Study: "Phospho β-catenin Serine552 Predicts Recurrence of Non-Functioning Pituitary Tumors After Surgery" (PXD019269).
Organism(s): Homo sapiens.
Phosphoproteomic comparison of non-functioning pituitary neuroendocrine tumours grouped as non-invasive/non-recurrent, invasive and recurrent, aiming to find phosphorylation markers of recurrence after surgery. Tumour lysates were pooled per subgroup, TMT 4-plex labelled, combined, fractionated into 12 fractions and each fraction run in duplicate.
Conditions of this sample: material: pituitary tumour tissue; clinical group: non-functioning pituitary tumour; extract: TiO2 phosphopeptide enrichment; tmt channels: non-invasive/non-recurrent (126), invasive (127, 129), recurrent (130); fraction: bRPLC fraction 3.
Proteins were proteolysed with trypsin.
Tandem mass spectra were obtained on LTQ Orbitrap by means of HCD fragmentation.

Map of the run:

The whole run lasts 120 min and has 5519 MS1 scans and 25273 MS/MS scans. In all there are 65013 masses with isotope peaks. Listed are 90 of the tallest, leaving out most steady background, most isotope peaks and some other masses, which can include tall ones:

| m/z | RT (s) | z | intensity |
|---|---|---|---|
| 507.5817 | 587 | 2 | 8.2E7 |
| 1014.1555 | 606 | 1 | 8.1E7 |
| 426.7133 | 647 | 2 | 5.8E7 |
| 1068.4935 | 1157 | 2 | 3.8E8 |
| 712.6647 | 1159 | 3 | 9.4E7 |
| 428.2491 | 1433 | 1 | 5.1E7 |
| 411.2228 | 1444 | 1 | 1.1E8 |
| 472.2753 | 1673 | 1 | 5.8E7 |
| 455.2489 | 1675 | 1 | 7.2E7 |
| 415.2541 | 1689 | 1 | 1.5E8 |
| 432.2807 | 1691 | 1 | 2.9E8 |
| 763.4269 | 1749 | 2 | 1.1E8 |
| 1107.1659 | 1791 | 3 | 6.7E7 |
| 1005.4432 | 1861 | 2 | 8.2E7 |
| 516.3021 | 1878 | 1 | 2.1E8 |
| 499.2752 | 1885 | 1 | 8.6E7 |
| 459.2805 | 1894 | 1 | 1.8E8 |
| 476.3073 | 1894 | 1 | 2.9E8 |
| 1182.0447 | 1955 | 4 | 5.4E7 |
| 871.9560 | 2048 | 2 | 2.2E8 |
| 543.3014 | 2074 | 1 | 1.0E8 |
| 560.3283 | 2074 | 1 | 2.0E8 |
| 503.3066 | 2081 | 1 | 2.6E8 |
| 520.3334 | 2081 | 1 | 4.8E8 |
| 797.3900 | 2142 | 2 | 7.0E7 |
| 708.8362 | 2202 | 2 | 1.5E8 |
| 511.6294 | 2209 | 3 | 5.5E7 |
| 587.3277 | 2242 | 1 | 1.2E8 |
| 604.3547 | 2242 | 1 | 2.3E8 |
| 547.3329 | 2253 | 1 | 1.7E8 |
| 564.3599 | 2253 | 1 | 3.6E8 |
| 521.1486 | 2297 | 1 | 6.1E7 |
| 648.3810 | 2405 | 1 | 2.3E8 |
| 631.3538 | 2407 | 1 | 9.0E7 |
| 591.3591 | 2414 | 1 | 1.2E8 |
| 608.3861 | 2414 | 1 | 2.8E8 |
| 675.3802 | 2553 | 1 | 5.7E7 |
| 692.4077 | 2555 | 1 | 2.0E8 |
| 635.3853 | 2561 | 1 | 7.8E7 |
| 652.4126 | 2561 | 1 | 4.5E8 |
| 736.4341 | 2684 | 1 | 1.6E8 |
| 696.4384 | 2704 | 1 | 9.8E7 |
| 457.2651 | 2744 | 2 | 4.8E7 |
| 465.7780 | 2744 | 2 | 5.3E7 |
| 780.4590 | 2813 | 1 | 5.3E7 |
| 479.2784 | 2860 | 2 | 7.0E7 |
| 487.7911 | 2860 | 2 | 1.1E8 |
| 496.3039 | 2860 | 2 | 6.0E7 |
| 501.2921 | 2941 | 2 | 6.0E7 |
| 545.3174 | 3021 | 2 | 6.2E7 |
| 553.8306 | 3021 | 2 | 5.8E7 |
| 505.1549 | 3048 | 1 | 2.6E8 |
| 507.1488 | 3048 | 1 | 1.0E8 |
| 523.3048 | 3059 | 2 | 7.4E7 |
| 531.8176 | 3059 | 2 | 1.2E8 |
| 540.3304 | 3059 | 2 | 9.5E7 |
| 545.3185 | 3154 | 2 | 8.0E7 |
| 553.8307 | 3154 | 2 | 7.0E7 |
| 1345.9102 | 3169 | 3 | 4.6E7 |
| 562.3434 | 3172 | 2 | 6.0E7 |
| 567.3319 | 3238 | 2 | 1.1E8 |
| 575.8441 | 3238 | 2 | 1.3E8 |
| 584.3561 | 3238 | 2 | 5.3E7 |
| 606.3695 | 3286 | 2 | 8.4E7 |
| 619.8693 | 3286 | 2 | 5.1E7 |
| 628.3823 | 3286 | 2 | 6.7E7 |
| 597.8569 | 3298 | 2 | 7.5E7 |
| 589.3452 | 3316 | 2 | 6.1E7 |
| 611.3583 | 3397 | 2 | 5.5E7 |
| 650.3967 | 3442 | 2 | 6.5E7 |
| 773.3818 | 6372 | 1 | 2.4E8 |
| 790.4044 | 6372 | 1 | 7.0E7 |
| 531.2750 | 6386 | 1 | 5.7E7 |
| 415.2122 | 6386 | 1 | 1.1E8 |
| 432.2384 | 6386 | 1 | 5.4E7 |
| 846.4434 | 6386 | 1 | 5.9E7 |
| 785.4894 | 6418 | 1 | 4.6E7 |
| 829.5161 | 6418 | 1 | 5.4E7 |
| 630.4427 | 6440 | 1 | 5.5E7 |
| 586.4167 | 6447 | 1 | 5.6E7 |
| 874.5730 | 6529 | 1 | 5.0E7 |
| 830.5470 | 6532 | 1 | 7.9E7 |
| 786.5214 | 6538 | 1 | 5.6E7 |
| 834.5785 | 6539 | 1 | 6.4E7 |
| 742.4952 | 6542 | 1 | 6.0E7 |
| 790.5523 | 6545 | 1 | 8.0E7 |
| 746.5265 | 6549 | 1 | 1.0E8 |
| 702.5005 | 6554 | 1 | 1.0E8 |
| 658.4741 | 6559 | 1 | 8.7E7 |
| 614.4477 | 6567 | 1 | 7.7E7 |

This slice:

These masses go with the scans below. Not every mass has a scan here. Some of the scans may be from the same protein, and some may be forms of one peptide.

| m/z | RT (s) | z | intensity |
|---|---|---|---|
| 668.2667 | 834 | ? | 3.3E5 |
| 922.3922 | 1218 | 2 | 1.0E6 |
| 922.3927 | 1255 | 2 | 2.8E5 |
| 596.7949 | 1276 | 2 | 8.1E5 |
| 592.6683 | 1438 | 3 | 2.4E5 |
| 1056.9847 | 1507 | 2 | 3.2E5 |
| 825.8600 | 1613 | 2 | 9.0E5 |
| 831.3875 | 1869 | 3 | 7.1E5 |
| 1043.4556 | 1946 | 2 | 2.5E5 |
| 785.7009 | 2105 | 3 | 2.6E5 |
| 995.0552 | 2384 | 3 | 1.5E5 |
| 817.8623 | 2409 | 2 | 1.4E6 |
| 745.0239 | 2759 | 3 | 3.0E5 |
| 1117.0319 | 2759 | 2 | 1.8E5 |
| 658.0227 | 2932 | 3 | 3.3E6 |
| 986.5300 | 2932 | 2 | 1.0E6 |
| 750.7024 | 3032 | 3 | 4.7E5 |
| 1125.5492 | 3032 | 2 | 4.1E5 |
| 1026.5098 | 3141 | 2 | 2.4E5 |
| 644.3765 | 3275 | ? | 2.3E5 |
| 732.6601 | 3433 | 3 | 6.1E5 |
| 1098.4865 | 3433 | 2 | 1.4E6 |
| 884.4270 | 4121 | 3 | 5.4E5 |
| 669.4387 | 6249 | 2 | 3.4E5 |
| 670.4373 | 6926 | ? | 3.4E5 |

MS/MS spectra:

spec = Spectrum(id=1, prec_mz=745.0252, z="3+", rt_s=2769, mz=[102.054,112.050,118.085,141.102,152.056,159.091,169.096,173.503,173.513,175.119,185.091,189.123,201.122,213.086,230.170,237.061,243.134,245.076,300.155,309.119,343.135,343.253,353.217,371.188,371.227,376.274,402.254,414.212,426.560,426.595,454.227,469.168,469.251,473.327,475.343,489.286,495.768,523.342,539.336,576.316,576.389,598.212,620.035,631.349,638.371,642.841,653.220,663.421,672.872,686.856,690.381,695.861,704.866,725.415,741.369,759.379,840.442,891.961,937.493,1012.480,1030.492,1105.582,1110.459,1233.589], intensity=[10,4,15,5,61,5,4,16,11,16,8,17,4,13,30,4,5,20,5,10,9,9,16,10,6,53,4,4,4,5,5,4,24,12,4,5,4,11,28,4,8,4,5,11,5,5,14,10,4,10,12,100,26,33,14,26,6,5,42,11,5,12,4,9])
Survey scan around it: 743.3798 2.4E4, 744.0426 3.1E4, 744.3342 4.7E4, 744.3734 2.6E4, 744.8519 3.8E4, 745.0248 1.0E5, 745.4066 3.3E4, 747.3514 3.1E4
Sequences that fit:
  (tmt)-ATSSS(ph)NPSSPAPDWYK(tmt)	85%
  (tmt)-ATSSSNPSS(ph)PAPDWYK(tmt)	10%
Explained peaks, taking the likeliest candidate: 376.274 y1 | 937.493 y5 | 725.415 y3 | 230.170 whole tag | 539.336 y2 | 759.379 b6-H3PO4 | 469.251 y5 2+ | 1105.582 y7 | 840.442 y4 | 489.286 b3 | 159.091 W immonium | 1030.492 b9-H3PO4 | 1110.459 b9-H2O | 576.316 b4 | 402.254 b2 | 495.768 y6-H2O 2+

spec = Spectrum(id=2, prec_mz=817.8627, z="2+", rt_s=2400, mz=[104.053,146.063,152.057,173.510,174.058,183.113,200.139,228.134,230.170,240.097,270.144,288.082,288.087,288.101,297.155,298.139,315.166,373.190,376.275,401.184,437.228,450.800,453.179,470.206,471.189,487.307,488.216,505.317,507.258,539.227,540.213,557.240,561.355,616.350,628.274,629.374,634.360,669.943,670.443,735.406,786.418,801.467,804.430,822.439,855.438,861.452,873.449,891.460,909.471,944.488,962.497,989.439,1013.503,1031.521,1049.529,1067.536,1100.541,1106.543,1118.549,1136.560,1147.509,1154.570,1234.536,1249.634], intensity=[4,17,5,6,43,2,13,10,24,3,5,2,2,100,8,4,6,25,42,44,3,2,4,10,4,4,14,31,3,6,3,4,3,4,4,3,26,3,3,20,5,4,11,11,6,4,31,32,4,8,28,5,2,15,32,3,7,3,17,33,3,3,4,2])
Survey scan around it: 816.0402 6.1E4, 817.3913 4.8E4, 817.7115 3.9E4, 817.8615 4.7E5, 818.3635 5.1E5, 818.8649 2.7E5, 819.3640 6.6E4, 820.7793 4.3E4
Sequences that fit:
  (ac)-MNLSSAS(ph)STEEK(tmt)	95%
Explained peaks: 288.101 b2 | 401.184 b3 | 174.058 b1 | 376.275 y1 | 1136.560 y9-H3PO4 | 891.460 y6-H3PO4 | 1049.529 y8-H3PO4 | 505.317 y2 | 962.497 y7-H3PO4 | 634.360 y3 | 373.190 a3 | 230.170 whole tag | 735.406 y4 | 146.063 a1 | 488.216 b4 | 200.139 internal-NL-CO | 822.439 y5 | 804.430 y5-H2O | 228.134 internal-NL | 470.206 b4-H2O | 297.155 internal-NLS-H2O | 315.166 internal-NLS | 989.439 y6 | 104.053 M immonium | 616.350 y3-H2O | 471.189 b4-NH3 | 487.307 y2-H2O | 628.274 b6-H2O | 1234.536 y9 | 557.240 b5-H2O | 1147.509 y8 | 1249.634 y10-H3PO4

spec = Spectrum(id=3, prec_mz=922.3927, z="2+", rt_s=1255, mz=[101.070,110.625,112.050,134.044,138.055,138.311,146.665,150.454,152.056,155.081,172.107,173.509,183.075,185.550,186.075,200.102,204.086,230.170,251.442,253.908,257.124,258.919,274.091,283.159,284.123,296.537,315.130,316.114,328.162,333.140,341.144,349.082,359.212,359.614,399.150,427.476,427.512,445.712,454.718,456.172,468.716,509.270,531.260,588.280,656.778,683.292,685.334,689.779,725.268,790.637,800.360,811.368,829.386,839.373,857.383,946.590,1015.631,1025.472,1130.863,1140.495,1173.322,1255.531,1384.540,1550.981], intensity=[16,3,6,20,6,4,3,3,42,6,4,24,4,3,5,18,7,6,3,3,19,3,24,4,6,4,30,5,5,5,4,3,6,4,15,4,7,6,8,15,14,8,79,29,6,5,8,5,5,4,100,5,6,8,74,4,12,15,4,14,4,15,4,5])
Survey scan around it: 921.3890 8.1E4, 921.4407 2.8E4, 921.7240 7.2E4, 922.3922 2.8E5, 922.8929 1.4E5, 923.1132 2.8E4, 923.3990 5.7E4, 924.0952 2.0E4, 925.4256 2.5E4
Sequences that fit:
  (tmt)-EGDGPDGPADDGAGAQAD	99%
Explained peaks: 800.360 b6 | 531.260 b3 | 857.383 b7 | 315.130 y3-H2O | 588.280 b4 | 134.044 y1 | 257.124 internal-GAQ | 200.102 internal-AQ | 101.070 Q immonium | 1025.472 b9 | 456.172 internal-PADDG | 1255.531 b11 | 399.150 internal-PADD | 1140.495 b10 | 839.373 b7-H2O | 685.334 b5 | 284.123 internal-PAD | 359.212 b1 | 829.386 a7 | 155.081 internal-GP | 230.170 whole tag | 316.114 y3-NH3 | 333.140 y3 | 328.162 internal-AGAQ | 341.144 internal-DGPA | 172.107 internal-AQ-CO

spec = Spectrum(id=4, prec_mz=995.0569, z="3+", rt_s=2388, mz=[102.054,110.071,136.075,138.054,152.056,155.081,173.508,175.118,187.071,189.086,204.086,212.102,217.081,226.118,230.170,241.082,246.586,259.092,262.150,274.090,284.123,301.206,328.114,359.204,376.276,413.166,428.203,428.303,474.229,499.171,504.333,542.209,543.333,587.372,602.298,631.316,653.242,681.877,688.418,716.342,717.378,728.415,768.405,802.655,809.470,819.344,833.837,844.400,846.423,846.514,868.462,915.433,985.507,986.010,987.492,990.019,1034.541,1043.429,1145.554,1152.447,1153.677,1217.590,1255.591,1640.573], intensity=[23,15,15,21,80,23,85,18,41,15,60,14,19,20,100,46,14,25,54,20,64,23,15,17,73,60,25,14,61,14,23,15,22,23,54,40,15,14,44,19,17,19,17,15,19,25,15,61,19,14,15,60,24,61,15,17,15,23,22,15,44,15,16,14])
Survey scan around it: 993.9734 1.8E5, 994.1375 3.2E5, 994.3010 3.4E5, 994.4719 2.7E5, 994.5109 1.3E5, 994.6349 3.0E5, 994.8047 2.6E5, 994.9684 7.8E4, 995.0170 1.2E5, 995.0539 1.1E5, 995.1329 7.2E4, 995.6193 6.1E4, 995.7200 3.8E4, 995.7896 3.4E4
Sequences that fit:
  (tmt)-INMEEES(ph)ESESEQSMDSEEPDSR	55%
  (tmt)-INMEEESES(ph)ESEQSMDSEEPDSR	15%
  (tmt)-INMEEESESES(ph)EQSMDSEEPDSR	10%
Explained peaks, taking the likeliest candidate: 230.170 whole tag | 474.229 y4 | 262.150 y2 | 819.344 y7 | 102.054 E immonium | 846.423 b5 | 175.118 y1 | 717.378 b4 | 1152.447 y10

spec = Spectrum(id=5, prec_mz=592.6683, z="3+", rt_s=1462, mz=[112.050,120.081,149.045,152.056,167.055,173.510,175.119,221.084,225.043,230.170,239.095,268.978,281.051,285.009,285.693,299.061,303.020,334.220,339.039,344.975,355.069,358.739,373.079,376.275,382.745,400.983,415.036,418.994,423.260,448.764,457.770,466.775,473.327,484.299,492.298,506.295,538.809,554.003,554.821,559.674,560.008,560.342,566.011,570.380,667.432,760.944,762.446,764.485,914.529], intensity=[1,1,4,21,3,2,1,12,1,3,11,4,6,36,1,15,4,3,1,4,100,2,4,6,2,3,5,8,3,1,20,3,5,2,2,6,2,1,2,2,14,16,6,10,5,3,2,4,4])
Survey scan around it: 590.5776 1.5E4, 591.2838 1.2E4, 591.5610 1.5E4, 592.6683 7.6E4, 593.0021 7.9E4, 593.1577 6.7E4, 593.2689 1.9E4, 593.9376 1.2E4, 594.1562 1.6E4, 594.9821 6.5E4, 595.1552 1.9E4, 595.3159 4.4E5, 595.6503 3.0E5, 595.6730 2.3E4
Sequences that fit:
  (tmt)-K(tmt)EES(ph)PPPPK(tmt)	99%
Explained peaks: 457.770 b4-H3PO4 2+ | 560.342 p-H3PO4 3+ M+1 | 560.008 p-H3PO4 3+ | 570.380 y3 | 376.275 y1 | 506.295 b5-H3PO4 2+ | 667.432 y4 | 473.327 y2 | 764.485 y5 | 914.529 b4-H3PO4 | 423.260 b3 2+ | 334.220 y4 2+ | 230.170 whole tag | 382.745 y5 2+ | 358.739 b2 2+ | 554.821 b6-H3PO4 2+ | 285.693 y3 2+

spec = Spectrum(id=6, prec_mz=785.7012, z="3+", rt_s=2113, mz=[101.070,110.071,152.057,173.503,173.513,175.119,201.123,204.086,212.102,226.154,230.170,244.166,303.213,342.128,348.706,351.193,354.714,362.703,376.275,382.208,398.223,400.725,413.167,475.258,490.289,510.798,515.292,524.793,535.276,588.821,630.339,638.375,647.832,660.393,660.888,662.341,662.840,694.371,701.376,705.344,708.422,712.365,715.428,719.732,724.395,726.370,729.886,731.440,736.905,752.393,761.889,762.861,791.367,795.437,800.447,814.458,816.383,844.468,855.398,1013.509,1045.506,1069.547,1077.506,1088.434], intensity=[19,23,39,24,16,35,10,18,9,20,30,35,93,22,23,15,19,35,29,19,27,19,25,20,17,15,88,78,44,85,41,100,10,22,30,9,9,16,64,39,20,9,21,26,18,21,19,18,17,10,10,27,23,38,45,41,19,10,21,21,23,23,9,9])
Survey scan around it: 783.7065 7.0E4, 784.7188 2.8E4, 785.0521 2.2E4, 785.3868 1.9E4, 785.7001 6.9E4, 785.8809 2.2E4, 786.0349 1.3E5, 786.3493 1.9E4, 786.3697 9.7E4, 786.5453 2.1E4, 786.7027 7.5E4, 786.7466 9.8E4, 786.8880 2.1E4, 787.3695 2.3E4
Sequences that fit:
  (tmt)-LREGDGPDGPADDGAGAQADLE	75%
Explained peaks: 800.447 b5 | 535.276 b8 2+ | 705.344 b12 2+ | 230.170 whole tag | 762.861 b13 2+ | 791.367 b14 2+ | 1069.547 b8 | 855.398 b16 2+ | 101.070 Q immonium | 400.725 b5 2+ | 647.832 b11 2+

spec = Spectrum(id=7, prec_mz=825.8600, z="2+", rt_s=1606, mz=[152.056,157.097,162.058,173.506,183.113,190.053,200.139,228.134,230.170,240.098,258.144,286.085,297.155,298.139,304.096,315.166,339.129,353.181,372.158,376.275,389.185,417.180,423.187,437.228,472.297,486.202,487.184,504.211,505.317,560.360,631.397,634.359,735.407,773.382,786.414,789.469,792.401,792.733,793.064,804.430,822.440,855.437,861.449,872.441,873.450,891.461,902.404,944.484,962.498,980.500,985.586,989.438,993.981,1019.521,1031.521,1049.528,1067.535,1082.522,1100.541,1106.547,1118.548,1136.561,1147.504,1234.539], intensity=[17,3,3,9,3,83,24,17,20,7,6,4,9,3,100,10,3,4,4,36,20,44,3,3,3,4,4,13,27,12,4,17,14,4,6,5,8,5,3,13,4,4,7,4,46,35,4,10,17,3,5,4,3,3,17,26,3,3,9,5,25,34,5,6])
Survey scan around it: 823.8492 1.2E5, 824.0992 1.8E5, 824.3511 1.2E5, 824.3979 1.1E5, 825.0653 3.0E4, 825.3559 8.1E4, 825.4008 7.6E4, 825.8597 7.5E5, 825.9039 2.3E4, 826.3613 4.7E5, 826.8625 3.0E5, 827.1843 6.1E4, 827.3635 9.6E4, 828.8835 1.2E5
Relative to scan 2, the neutral mass is about 15.99 Da heavier. Shared peaks include scan 2's y1, y2, y3, y4, y6, y8 and y9. Shifted by that mass: scan 2's b1 to 190.053, b2 to 304.096, b3 to 417.180, b4 to 504.211.
Sequences that fit:
  (ac)-M(ox)NLSSASS(ph)TEEK(tmt)	55%
  (ac)-M(ox)NLSSAS(ph)STEEK(tmt)	40%
Explained peaks, taking the likeliest candidate: 304.096 b2 | 190.053 b1 | 417.180 b3 | 376.275 y1 | 891.461 y6-H3PO4 | 1136.561 y9-H3PO4 | 505.317 y2 | 1049.528 y8-H3PO4 | 200.139 internal-NL-CO | 230.170 whole tag | 389.185 a3 | 962.498 y7-H3PO4 | 228.134 internal-NL | 634.359 y3 | 735.407 y4 | 804.430 y5-H3PO4 | 504.211 b4 | 315.166 internal-NLS | 297.155 internal-NLS-H2O | 240.098 b2-CH4SO | 1234.539 y9 | 1147.504 y8 | 353.181 b3-CH4SO | 286.085 b2-H2O | 487.184 b4-NH3 | 486.202 b4-H2O | 989.438 y6 | 902.404 y5 | 162.058 a1

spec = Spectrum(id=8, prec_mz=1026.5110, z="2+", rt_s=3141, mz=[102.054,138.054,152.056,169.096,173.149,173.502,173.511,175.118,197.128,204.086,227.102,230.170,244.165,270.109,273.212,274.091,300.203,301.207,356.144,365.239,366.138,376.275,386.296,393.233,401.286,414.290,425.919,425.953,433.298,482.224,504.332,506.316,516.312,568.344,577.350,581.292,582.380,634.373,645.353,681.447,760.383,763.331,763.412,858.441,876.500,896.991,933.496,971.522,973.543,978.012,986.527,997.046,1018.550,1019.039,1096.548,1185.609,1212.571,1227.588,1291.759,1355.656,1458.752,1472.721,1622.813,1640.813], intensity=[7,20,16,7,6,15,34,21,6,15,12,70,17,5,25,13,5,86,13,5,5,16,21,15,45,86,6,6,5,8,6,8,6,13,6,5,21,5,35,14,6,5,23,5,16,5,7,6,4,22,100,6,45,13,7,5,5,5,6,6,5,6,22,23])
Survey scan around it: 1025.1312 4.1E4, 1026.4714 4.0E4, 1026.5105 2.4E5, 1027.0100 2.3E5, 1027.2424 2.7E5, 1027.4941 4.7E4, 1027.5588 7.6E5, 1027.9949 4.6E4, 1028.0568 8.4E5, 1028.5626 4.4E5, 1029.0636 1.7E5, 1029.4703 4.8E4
Sequences that fit:
  (tmt)-YLQEIY(ph)NSNNQK(tmt)	80%
  (tmt)-YLQEIYNS(ph)NNQK(tmt)	10%
Explained peaks, taking the likeliest candidate: 230.170 whole tag | 763.412 b4 | 376.275 y1 | 876.500 b5 | 393.233 b1 | 506.316 b2 | 102.054 E immonium | 933.496 y6 | 504.332 y2 | 634.373 b3 | 365.239 a1

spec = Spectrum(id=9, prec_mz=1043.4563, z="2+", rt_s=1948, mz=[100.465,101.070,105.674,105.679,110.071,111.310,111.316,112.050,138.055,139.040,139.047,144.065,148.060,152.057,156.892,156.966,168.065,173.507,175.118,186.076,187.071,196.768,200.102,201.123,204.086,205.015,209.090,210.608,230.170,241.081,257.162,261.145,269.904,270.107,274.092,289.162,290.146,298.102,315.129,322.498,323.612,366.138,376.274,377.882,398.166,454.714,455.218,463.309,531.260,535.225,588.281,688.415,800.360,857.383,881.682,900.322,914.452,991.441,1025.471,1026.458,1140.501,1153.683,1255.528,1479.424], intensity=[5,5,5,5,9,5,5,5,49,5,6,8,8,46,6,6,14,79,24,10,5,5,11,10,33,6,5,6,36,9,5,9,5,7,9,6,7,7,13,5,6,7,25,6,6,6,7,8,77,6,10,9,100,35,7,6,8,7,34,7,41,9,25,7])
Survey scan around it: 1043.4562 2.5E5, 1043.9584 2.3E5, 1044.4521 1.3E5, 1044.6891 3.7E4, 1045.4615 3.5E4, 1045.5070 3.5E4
Relative to scan 3, the neutral mass is about 242.13 Da heavier. Recurring here: that scan's b3, b4, b6, b7, b9, b10 and b11.
Sequences that fit:
  (tmt)-EGDGPDGPADDGAGAQADLE	90%
Explained peaks: 800.360 b6 | 531.260 b3 | 1140.501 b10 | 230.170 whole tag | 857.383 b7 | 1025.471 b9 | 1255.528 b11 | 315.129 internal-QAD | 200.102 internal-AGA | 588.281 b4 | 261.145 y2 | 148.060 y1 | 270.107 internal-DGP | 101.070 Q immonium

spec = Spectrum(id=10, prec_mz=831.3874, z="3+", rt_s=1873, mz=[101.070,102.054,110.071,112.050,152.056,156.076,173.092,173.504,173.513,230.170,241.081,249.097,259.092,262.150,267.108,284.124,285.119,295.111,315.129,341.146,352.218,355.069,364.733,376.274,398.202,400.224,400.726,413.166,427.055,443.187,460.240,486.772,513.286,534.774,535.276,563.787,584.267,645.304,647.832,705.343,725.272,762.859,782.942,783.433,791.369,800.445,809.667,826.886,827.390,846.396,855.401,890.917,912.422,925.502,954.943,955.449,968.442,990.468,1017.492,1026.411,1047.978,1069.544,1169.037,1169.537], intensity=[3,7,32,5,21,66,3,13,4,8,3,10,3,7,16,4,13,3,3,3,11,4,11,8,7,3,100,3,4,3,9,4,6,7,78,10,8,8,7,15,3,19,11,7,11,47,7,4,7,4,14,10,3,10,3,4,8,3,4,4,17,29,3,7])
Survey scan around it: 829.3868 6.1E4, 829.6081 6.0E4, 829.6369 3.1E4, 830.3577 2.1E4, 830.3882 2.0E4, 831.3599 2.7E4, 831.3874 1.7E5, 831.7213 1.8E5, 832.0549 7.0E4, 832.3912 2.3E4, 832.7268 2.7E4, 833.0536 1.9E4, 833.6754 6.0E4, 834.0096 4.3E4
Sequences that fit:
  (tmt)-LREGDGPDGPADDGAGAQADLEH	99%
Explained peaks: 400.726 b5 2+ | 535.276 b8 2+ | 156.076 y1 | 800.445 b5 | 110.071 H immonium | 1069.544 b8 | 762.859 b13 2+ | 1047.978 b20 2+ | 267.108 y2-H2O | 705.343 b12 2+ | 855.401 b16 2+ | 285.119 y2 | 791.369 b14 2+ | 563.787 b9 2+ | 890.917 b17 2+ | 968.442 y10 | 584.267 y5 | 230.170 whole tag | 647.832 b11 2+ | 398.202 y3 | 1169.537 b22 2+ M+1 | 827.390 b15 2+ M+1 | 102.054 E immonium | 955.449 b18 2+ M+1 | 284.124 internal-PAD | 826.886 b15 2+ | 846.396 b16-H2O 2+ | 315.129 internal-QAD | 101.070 Q immonium | 954.943 b18 2+ | 990.468 b19 2+ | 1169.037 b22 2+ | 341.146 internal-DGPA

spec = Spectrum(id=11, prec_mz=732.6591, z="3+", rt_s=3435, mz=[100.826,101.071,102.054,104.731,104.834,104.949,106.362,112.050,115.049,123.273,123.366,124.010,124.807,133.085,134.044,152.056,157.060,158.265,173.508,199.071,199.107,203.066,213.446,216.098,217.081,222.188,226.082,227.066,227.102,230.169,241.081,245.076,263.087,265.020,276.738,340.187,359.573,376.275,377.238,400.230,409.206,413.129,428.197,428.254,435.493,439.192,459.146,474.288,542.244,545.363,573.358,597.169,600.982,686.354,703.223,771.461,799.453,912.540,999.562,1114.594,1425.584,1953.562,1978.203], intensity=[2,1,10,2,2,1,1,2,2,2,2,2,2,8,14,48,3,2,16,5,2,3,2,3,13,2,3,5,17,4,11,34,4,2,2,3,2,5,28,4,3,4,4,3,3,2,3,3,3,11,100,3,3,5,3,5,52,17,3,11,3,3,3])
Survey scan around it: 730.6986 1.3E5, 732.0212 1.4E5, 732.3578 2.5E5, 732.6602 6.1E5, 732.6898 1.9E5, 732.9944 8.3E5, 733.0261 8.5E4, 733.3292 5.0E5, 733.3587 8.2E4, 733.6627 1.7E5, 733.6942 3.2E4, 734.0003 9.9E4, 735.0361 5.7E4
Sequences that fit:
  (tmt)-FPVPELSDQEGDSSSEED	99%
Explained peaks: 573.358 b3 | 799.453 b5 | 245.076 y2-H2O | 377.238 b1 | 912.540 b6 | 227.102 internal-PE | 134.044 y1 | 217.081 internal-SE | 1114.594 b8 | 545.363 a3 | 102.054 E immonium | 771.461 a5 | 199.071 internal-SE-H2O | 230.169 whole tag | 263.087 y2 | 999.562 b7 | 203.066 internal-SD | 542.244 internal-PELSD | 474.288 b2 | 340.187 internal-PEL | 199.107 internal-PE-CO | 101.071 Q immonium

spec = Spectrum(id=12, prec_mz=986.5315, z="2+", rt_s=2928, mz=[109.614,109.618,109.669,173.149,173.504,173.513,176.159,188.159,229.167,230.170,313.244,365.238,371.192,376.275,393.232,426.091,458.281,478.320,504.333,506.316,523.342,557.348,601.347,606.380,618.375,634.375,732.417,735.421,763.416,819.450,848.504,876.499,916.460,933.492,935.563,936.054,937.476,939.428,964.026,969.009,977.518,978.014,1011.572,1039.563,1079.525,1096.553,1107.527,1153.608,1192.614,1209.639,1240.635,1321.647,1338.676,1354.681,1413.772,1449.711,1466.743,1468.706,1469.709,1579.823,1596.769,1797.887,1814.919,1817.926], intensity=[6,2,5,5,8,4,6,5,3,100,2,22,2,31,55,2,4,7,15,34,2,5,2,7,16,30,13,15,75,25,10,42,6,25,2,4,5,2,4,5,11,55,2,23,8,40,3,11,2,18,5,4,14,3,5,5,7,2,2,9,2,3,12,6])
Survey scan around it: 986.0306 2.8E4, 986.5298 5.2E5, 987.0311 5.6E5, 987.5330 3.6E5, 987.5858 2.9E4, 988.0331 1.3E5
Sequences that fit:
  (tmt)-YLQEIYNSNNQK(tmt)	99%
Explained peaks: 230.170 whole tag | 763.416 b4 | 393.232 b1 | 978.014 p-NH3 2+ | 876.499 b5 | 1096.553 y7 | 506.316 b2 | 376.275 y1 | 634.375 b3 | 933.492 y6 | 819.450 y5 | 1039.563 b6 | 365.238 a1 | 1209.639 y8 | 618.375 y3 | 735.421 a4 | 504.333 y2 | 1338.676 y9 | 732.417 y4 | 1153.608 b7 | 977.518 p-H2O 2+ | 848.504 a5 | 1579.823 y11 | 1079.525 y7-NH3 | 478.320 a2 | 1466.743 y10 | 606.380 a3 | 916.460 y6-NH3 | 1449.711 y10-NH3 | 1240.635 b8 | 1321.647 y9-NH3 | 1354.681 b9 | 1011.572 a6 | 601.347 y3-NH3 | 371.192 internal-LQE | 1596.769 b11 | 1192.614 y8-NH3

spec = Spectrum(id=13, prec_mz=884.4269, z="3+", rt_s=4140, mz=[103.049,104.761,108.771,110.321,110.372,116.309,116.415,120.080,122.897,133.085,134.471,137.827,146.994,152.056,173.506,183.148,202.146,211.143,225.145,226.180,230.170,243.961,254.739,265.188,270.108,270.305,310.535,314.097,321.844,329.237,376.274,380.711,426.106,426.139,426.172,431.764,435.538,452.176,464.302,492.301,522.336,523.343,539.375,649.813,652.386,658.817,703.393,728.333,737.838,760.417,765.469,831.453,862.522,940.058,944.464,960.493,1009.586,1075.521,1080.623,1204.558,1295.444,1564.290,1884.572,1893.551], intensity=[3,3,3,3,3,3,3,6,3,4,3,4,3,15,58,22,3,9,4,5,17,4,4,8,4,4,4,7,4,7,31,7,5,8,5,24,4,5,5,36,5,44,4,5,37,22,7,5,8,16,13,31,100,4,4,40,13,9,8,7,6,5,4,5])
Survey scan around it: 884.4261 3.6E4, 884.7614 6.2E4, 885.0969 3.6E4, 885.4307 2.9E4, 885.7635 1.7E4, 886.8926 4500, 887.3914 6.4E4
Sequences that fit:
  (tmt)-VYPNGAEDES(ph)AEAFPLEFK(tmt)	99%
Explained peaks: 862.522 y5 | 523.343 y2 | 960.493 b7 | 652.386 y3 | 492.301 b2 | 831.453 b6 | 376.274 y1 | 431.764 y5 2+ | 183.148 internal-PL-CO | 230.170 whole tag | 760.417 b5 | 1009.586 y6 | 765.469 y4 | 211.143 internal-PL | 1075.521 b8 | 1080.623 y7 | 1204.558 b9 | 703.393 b4 | 329.237 b1 | 120.080 F immonium | 464.302 a2

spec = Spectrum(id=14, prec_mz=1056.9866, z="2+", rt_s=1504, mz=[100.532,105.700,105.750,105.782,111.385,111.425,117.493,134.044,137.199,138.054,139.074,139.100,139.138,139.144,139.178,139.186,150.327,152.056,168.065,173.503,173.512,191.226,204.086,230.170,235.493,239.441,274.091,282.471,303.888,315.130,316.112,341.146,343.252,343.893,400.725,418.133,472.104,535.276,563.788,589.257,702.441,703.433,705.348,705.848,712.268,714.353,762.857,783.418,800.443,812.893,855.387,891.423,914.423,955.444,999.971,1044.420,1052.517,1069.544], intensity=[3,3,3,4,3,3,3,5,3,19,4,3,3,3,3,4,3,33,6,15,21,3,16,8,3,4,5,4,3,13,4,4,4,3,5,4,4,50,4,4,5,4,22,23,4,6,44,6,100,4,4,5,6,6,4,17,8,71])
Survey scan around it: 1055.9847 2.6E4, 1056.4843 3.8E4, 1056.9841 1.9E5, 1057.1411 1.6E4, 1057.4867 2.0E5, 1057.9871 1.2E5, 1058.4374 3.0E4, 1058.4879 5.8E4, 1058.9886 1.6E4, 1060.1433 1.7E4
Compared with scan 3, this peptide measures about 269.19 Da heavier. The peaks in common include that scan's y1. Shifted by that mass: scan 3's b3 to 800.443 (b5 here), b6 to 1069.544 (b8 here).
Sequences that fit:
  (tmt)-LREGDGPDGPADDGAGAQAD	90%
Explained peaks: 800.443 b5 | 1069.544 b8 | 762.857 b13 2+ | 705.848 b12 2+ M+1 | 705.348 b12 2+ | 1044.420 y12 | 315.130 y3-H2O | 230.170 whole tag | 1052.517 b8-NH3 | 783.418 b5-NH3 | 134.044 y1 | 341.146 internal-DGPA | 589.257 y7 | 316.112 y3-NH3 | 343.252 b1

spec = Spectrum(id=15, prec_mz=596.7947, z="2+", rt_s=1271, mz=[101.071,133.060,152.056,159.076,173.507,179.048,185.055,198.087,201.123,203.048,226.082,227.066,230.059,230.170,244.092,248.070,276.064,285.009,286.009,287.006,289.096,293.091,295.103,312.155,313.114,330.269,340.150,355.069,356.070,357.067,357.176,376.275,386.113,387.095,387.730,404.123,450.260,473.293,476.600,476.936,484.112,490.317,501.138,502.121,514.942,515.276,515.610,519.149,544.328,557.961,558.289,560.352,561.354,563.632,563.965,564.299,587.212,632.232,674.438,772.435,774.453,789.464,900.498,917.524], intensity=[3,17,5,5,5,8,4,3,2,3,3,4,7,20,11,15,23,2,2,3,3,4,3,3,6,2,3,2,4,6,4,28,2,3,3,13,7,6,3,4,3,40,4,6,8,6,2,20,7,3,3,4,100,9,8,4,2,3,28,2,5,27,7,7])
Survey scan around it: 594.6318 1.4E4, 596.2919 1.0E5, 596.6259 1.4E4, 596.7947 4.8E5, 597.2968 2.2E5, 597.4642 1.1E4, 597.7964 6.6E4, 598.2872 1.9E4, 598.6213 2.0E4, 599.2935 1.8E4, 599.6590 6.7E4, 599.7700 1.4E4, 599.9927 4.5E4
Sequences that fit:
  DC(cam)QDIANK(tmt)	99%
Explained peaks: 561.354 y3 | 490.317 y2 | 376.275 y1 | 674.438 y4 | 789.464 y5 | 276.064 b2 | 230.170 whole tag | 519.149 b4 | 248.070 a2 | 404.123 b3 | 244.092 internal-QD | 450.260 y6-H2O 2+ | 544.328 y3-NH3 | 917.524 y6 | 900.498 y6-NH3 | 502.121 b4-NH3 | 473.293 y2-NH3 | 501.138 b4-H2O | 357.176 internal-QDI | 387.095 b3-NH3 | 289.096 internal-C(cam)Q | 101.071 Q immonium | 632.232 b5 | 386.113 b3-H2O | 772.435 y5-NH3

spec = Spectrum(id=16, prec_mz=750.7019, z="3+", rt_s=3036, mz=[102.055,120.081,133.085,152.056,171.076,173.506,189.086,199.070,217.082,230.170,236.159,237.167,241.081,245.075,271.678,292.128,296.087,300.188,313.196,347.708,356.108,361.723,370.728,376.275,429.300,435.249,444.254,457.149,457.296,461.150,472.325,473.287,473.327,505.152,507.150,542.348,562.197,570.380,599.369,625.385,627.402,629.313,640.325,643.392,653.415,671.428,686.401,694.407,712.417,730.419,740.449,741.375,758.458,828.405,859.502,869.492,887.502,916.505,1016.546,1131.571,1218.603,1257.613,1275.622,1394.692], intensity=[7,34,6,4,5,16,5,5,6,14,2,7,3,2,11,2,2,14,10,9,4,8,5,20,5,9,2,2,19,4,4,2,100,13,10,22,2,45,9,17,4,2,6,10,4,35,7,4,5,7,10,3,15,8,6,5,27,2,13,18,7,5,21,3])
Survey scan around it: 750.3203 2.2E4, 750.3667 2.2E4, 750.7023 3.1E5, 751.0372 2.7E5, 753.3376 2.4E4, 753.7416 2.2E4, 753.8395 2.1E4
Sequences that fit:
  (tmt)-GGLLTSEEDSGFSTS(ph)PK(tmt)	99%
Explained peaks: 473.327 y2 | 570.380 b4 | 671.428 b5 | 120.081 F immonium | 887.502 b7 | 542.348 y3-H3PO4 | 1275.622 b11 | 376.275 y1 | 457.296 b3 | 1131.571 b9 | 758.458 b6 | 230.170 whole tag | 1016.546 b8 | 271.678 y3-H3PO4 2+ | 643.392 y4-H3PO4 | 740.449 b6-H2O | 828.405 y5 | 1218.603 b10 | 237.167 y2 2+ | 102.055 E immonium | 217.082 internal-SE | 640.325 y3 | 859.502 a7 | 869.492 b7-H2O | 1257.613 b11-H2O | 199.070 internal-SE-H2O | 171.076 internal-TS-H2O | 189.086 internal-TS | 429.300 a3 | 653.415 b5-H2O | 461.150 internal-SEED | 741.375 y4 | 292.128 internal-SGF | 245.075 internal-ED

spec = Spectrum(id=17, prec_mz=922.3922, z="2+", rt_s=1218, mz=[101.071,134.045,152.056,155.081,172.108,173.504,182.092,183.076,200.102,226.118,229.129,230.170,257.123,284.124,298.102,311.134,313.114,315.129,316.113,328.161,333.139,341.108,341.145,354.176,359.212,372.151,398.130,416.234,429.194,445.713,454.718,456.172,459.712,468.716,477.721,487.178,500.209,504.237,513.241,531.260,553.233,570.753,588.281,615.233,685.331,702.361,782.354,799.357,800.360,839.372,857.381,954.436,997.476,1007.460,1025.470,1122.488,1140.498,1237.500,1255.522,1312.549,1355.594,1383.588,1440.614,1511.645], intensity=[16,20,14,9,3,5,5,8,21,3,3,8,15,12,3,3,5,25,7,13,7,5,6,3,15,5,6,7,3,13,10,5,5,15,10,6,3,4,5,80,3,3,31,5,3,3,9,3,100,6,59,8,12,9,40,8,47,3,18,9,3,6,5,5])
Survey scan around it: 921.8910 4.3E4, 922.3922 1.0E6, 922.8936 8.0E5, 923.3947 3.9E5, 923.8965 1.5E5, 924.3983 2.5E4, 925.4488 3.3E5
The same precursor as scan 3. The peaks in common include that scan's b5, b6, b7, b9, b10, b11, y1 and y3.
Sequences that fit:
  (tmt)-EGDGPDGPADDGAGAQAD	99%
Explained peaks: 800.360 b6 | 531.260 b3 | 857.381 b7 | 1140.498 b10 | 1025.470 b9 | 588.281 b4 | 315.129 y3-H2O | 200.102 internal-AQ | 134.045 y1 | 1255.522 b11 | 101.071 Q immonium | 359.212 b1 | 257.123 internal-GAQ | 328.161 internal-AGAQ | 284.124 internal-PAD | 997.476 a9 | 1312.549 b12 | 782.354 b6-H2O | 1007.460 b9-H2O | 155.081 internal-GP | 230.170 whole tag | 954.436 b8 | 1122.488 b10-H2O | 316.113 y3-NH3 | 416.234 b2 | 333.139 y3 | 839.372 b7-H2O | 341.145 internal-DGPA | 1383.588 b13 | 456.172 internal-PADDG | 1511.645 b15 | 1440.614 b14 | 1355.594 a13 | 172.108 internal-AQ-CO | 226.118 internal-GPA | 685.331 b5

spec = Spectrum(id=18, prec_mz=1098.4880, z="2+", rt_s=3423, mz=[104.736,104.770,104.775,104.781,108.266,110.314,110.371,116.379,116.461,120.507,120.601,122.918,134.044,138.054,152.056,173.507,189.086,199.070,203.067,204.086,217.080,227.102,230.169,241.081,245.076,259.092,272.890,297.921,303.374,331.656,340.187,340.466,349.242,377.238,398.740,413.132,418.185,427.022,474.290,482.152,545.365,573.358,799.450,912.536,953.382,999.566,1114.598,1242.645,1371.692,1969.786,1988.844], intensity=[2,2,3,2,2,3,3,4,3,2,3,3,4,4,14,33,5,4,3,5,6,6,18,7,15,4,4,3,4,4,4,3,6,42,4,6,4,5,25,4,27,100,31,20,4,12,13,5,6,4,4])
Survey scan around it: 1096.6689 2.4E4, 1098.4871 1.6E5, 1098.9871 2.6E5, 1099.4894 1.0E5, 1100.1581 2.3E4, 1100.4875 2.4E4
Same neutral mass as scan 11, at another charge and at about the same time. Recurring here: that scan's b1, b2, b3, b5, b6, b7, b8 and y1.
Sequences that fit:
  (tmt)-FPVPELSDQEGDSSSEED	99%
Explained peaks: 573.358 b3 | 377.238 b1 | 799.450 b5 | 545.365 a3 | 474.290 b2 | 912.536 b6 | 230.169 whole tag | 245.076 y2-H2O | 1114.598 b8 | 999.566 b7 | 241.081 internal-EE-H2O | 1371.692 b10 | 349.242 a1 | 227.102 internal-PE | 217.080 internal-SE | 189.086 internal-SE-CO | 1242.645 b9 | 259.092 internal-EE | 340.187 internal-PEL | 134.044 y1 | 199.070 internal-SE-H2O | 203.067 internal-SD

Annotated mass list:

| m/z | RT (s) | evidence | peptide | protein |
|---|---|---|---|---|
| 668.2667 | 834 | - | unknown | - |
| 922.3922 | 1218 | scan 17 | (tmt)-EGDGPDGPADDGAGAQAD | POMC |
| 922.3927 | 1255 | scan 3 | (tmt)-EGDGPDGPADDGAGAQAD | POMC |
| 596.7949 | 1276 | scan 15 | DC(cam)QDIANK(tmt) | FGG |
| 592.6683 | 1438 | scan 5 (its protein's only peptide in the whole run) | (tmt)-K(tmt)EES(ph)PPPPK(tmt) | RBM6 (rests on one peptide) |
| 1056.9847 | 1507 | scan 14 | (tmt)-LREGDGPDGPADDGAGAQAD | POMC |
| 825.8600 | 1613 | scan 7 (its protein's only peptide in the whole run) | (ac)-M(ox)NLSSASS(ph)TEEK(tmt) (site uncertain) | NPM2 (rests on one peptide) |
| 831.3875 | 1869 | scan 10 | (tmt)-LREGDGPDGPADDGAGAQADLEH | POMC |
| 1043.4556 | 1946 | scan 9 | (tmt)-EGDGPDGPADDGAGAQADLE | POMC |
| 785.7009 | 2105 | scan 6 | (tmt)-LREGDGPDGPADDGAGAQADLE (uncertain) | POMC, if the peptide is right |
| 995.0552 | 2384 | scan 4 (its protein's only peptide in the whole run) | (tmt)-INMEEES(ph)ESESEQSMDSEEPDSR (uncertain) | EIF2B5, if the peptide is right (rests on one peptide) |
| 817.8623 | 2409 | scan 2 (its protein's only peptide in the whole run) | (ac)-MNLSSAS(ph)STEEK(tmt) | NPM2 (rests on one peptide) |
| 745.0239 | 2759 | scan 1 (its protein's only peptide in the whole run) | (tmt)-ATSSS(ph)NPSSPAPDWYK(tmt) (site uncertain) | ATRX (rests on one peptide) |
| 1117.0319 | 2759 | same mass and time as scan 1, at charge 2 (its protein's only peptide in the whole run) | (tmt)-ATSSS(ph)NPSSPAPDWYK(tmt) (site uncertain) | ATRX (rests on one peptide) |
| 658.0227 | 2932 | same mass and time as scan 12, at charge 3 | (tmt)-YLQEIYNSNNQK(tmt) | FGG |
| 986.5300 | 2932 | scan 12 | (tmt)-YLQEIYNSNNQK(tmt) | FGG |
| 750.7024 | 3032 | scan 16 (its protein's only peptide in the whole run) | (tmt)-GGLLTSEEDSGFSTS(ph)PK(tmt) | ZNF148 (rests on one peptide) |
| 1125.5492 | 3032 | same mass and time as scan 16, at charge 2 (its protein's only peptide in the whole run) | (tmt)-GGLLTSEEDSGFSTS(ph)PK(tmt) | ZNF148 (rests on one peptide) |
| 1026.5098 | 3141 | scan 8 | (tmt)-YLQEIY(ph)NSNNQK(tmt) (site uncertain) | FGG |
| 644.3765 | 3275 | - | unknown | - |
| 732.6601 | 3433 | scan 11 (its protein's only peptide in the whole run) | (tmt)-FPVPELSDQEGDSSSEED | PELO (rests on one peptide) |
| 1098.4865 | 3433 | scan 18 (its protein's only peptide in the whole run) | (tmt)-FPVPELSDQEGDSSSEED | PELO (rests on one peptide) |
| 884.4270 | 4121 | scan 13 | (tmt)-VYPNGAEDES(ph)AEAFPLEFK(tmt) | POMC |
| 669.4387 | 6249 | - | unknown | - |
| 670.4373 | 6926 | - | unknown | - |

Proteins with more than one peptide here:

- Scans 3, 9, 10, 13, 14 and 17: 5 peptides of Pro-opiomelanocortin (POMC, P01189). These scans cover residues 159-177 and 185-207 of its 267 residues. Scan 6 may belong here too.
- Scans 8, 12 and 15: 2 peptides of Fibrinogen gamma chain (FGG, P02679). These scans cover residues 135-146 and 178-185 of its 453 residues.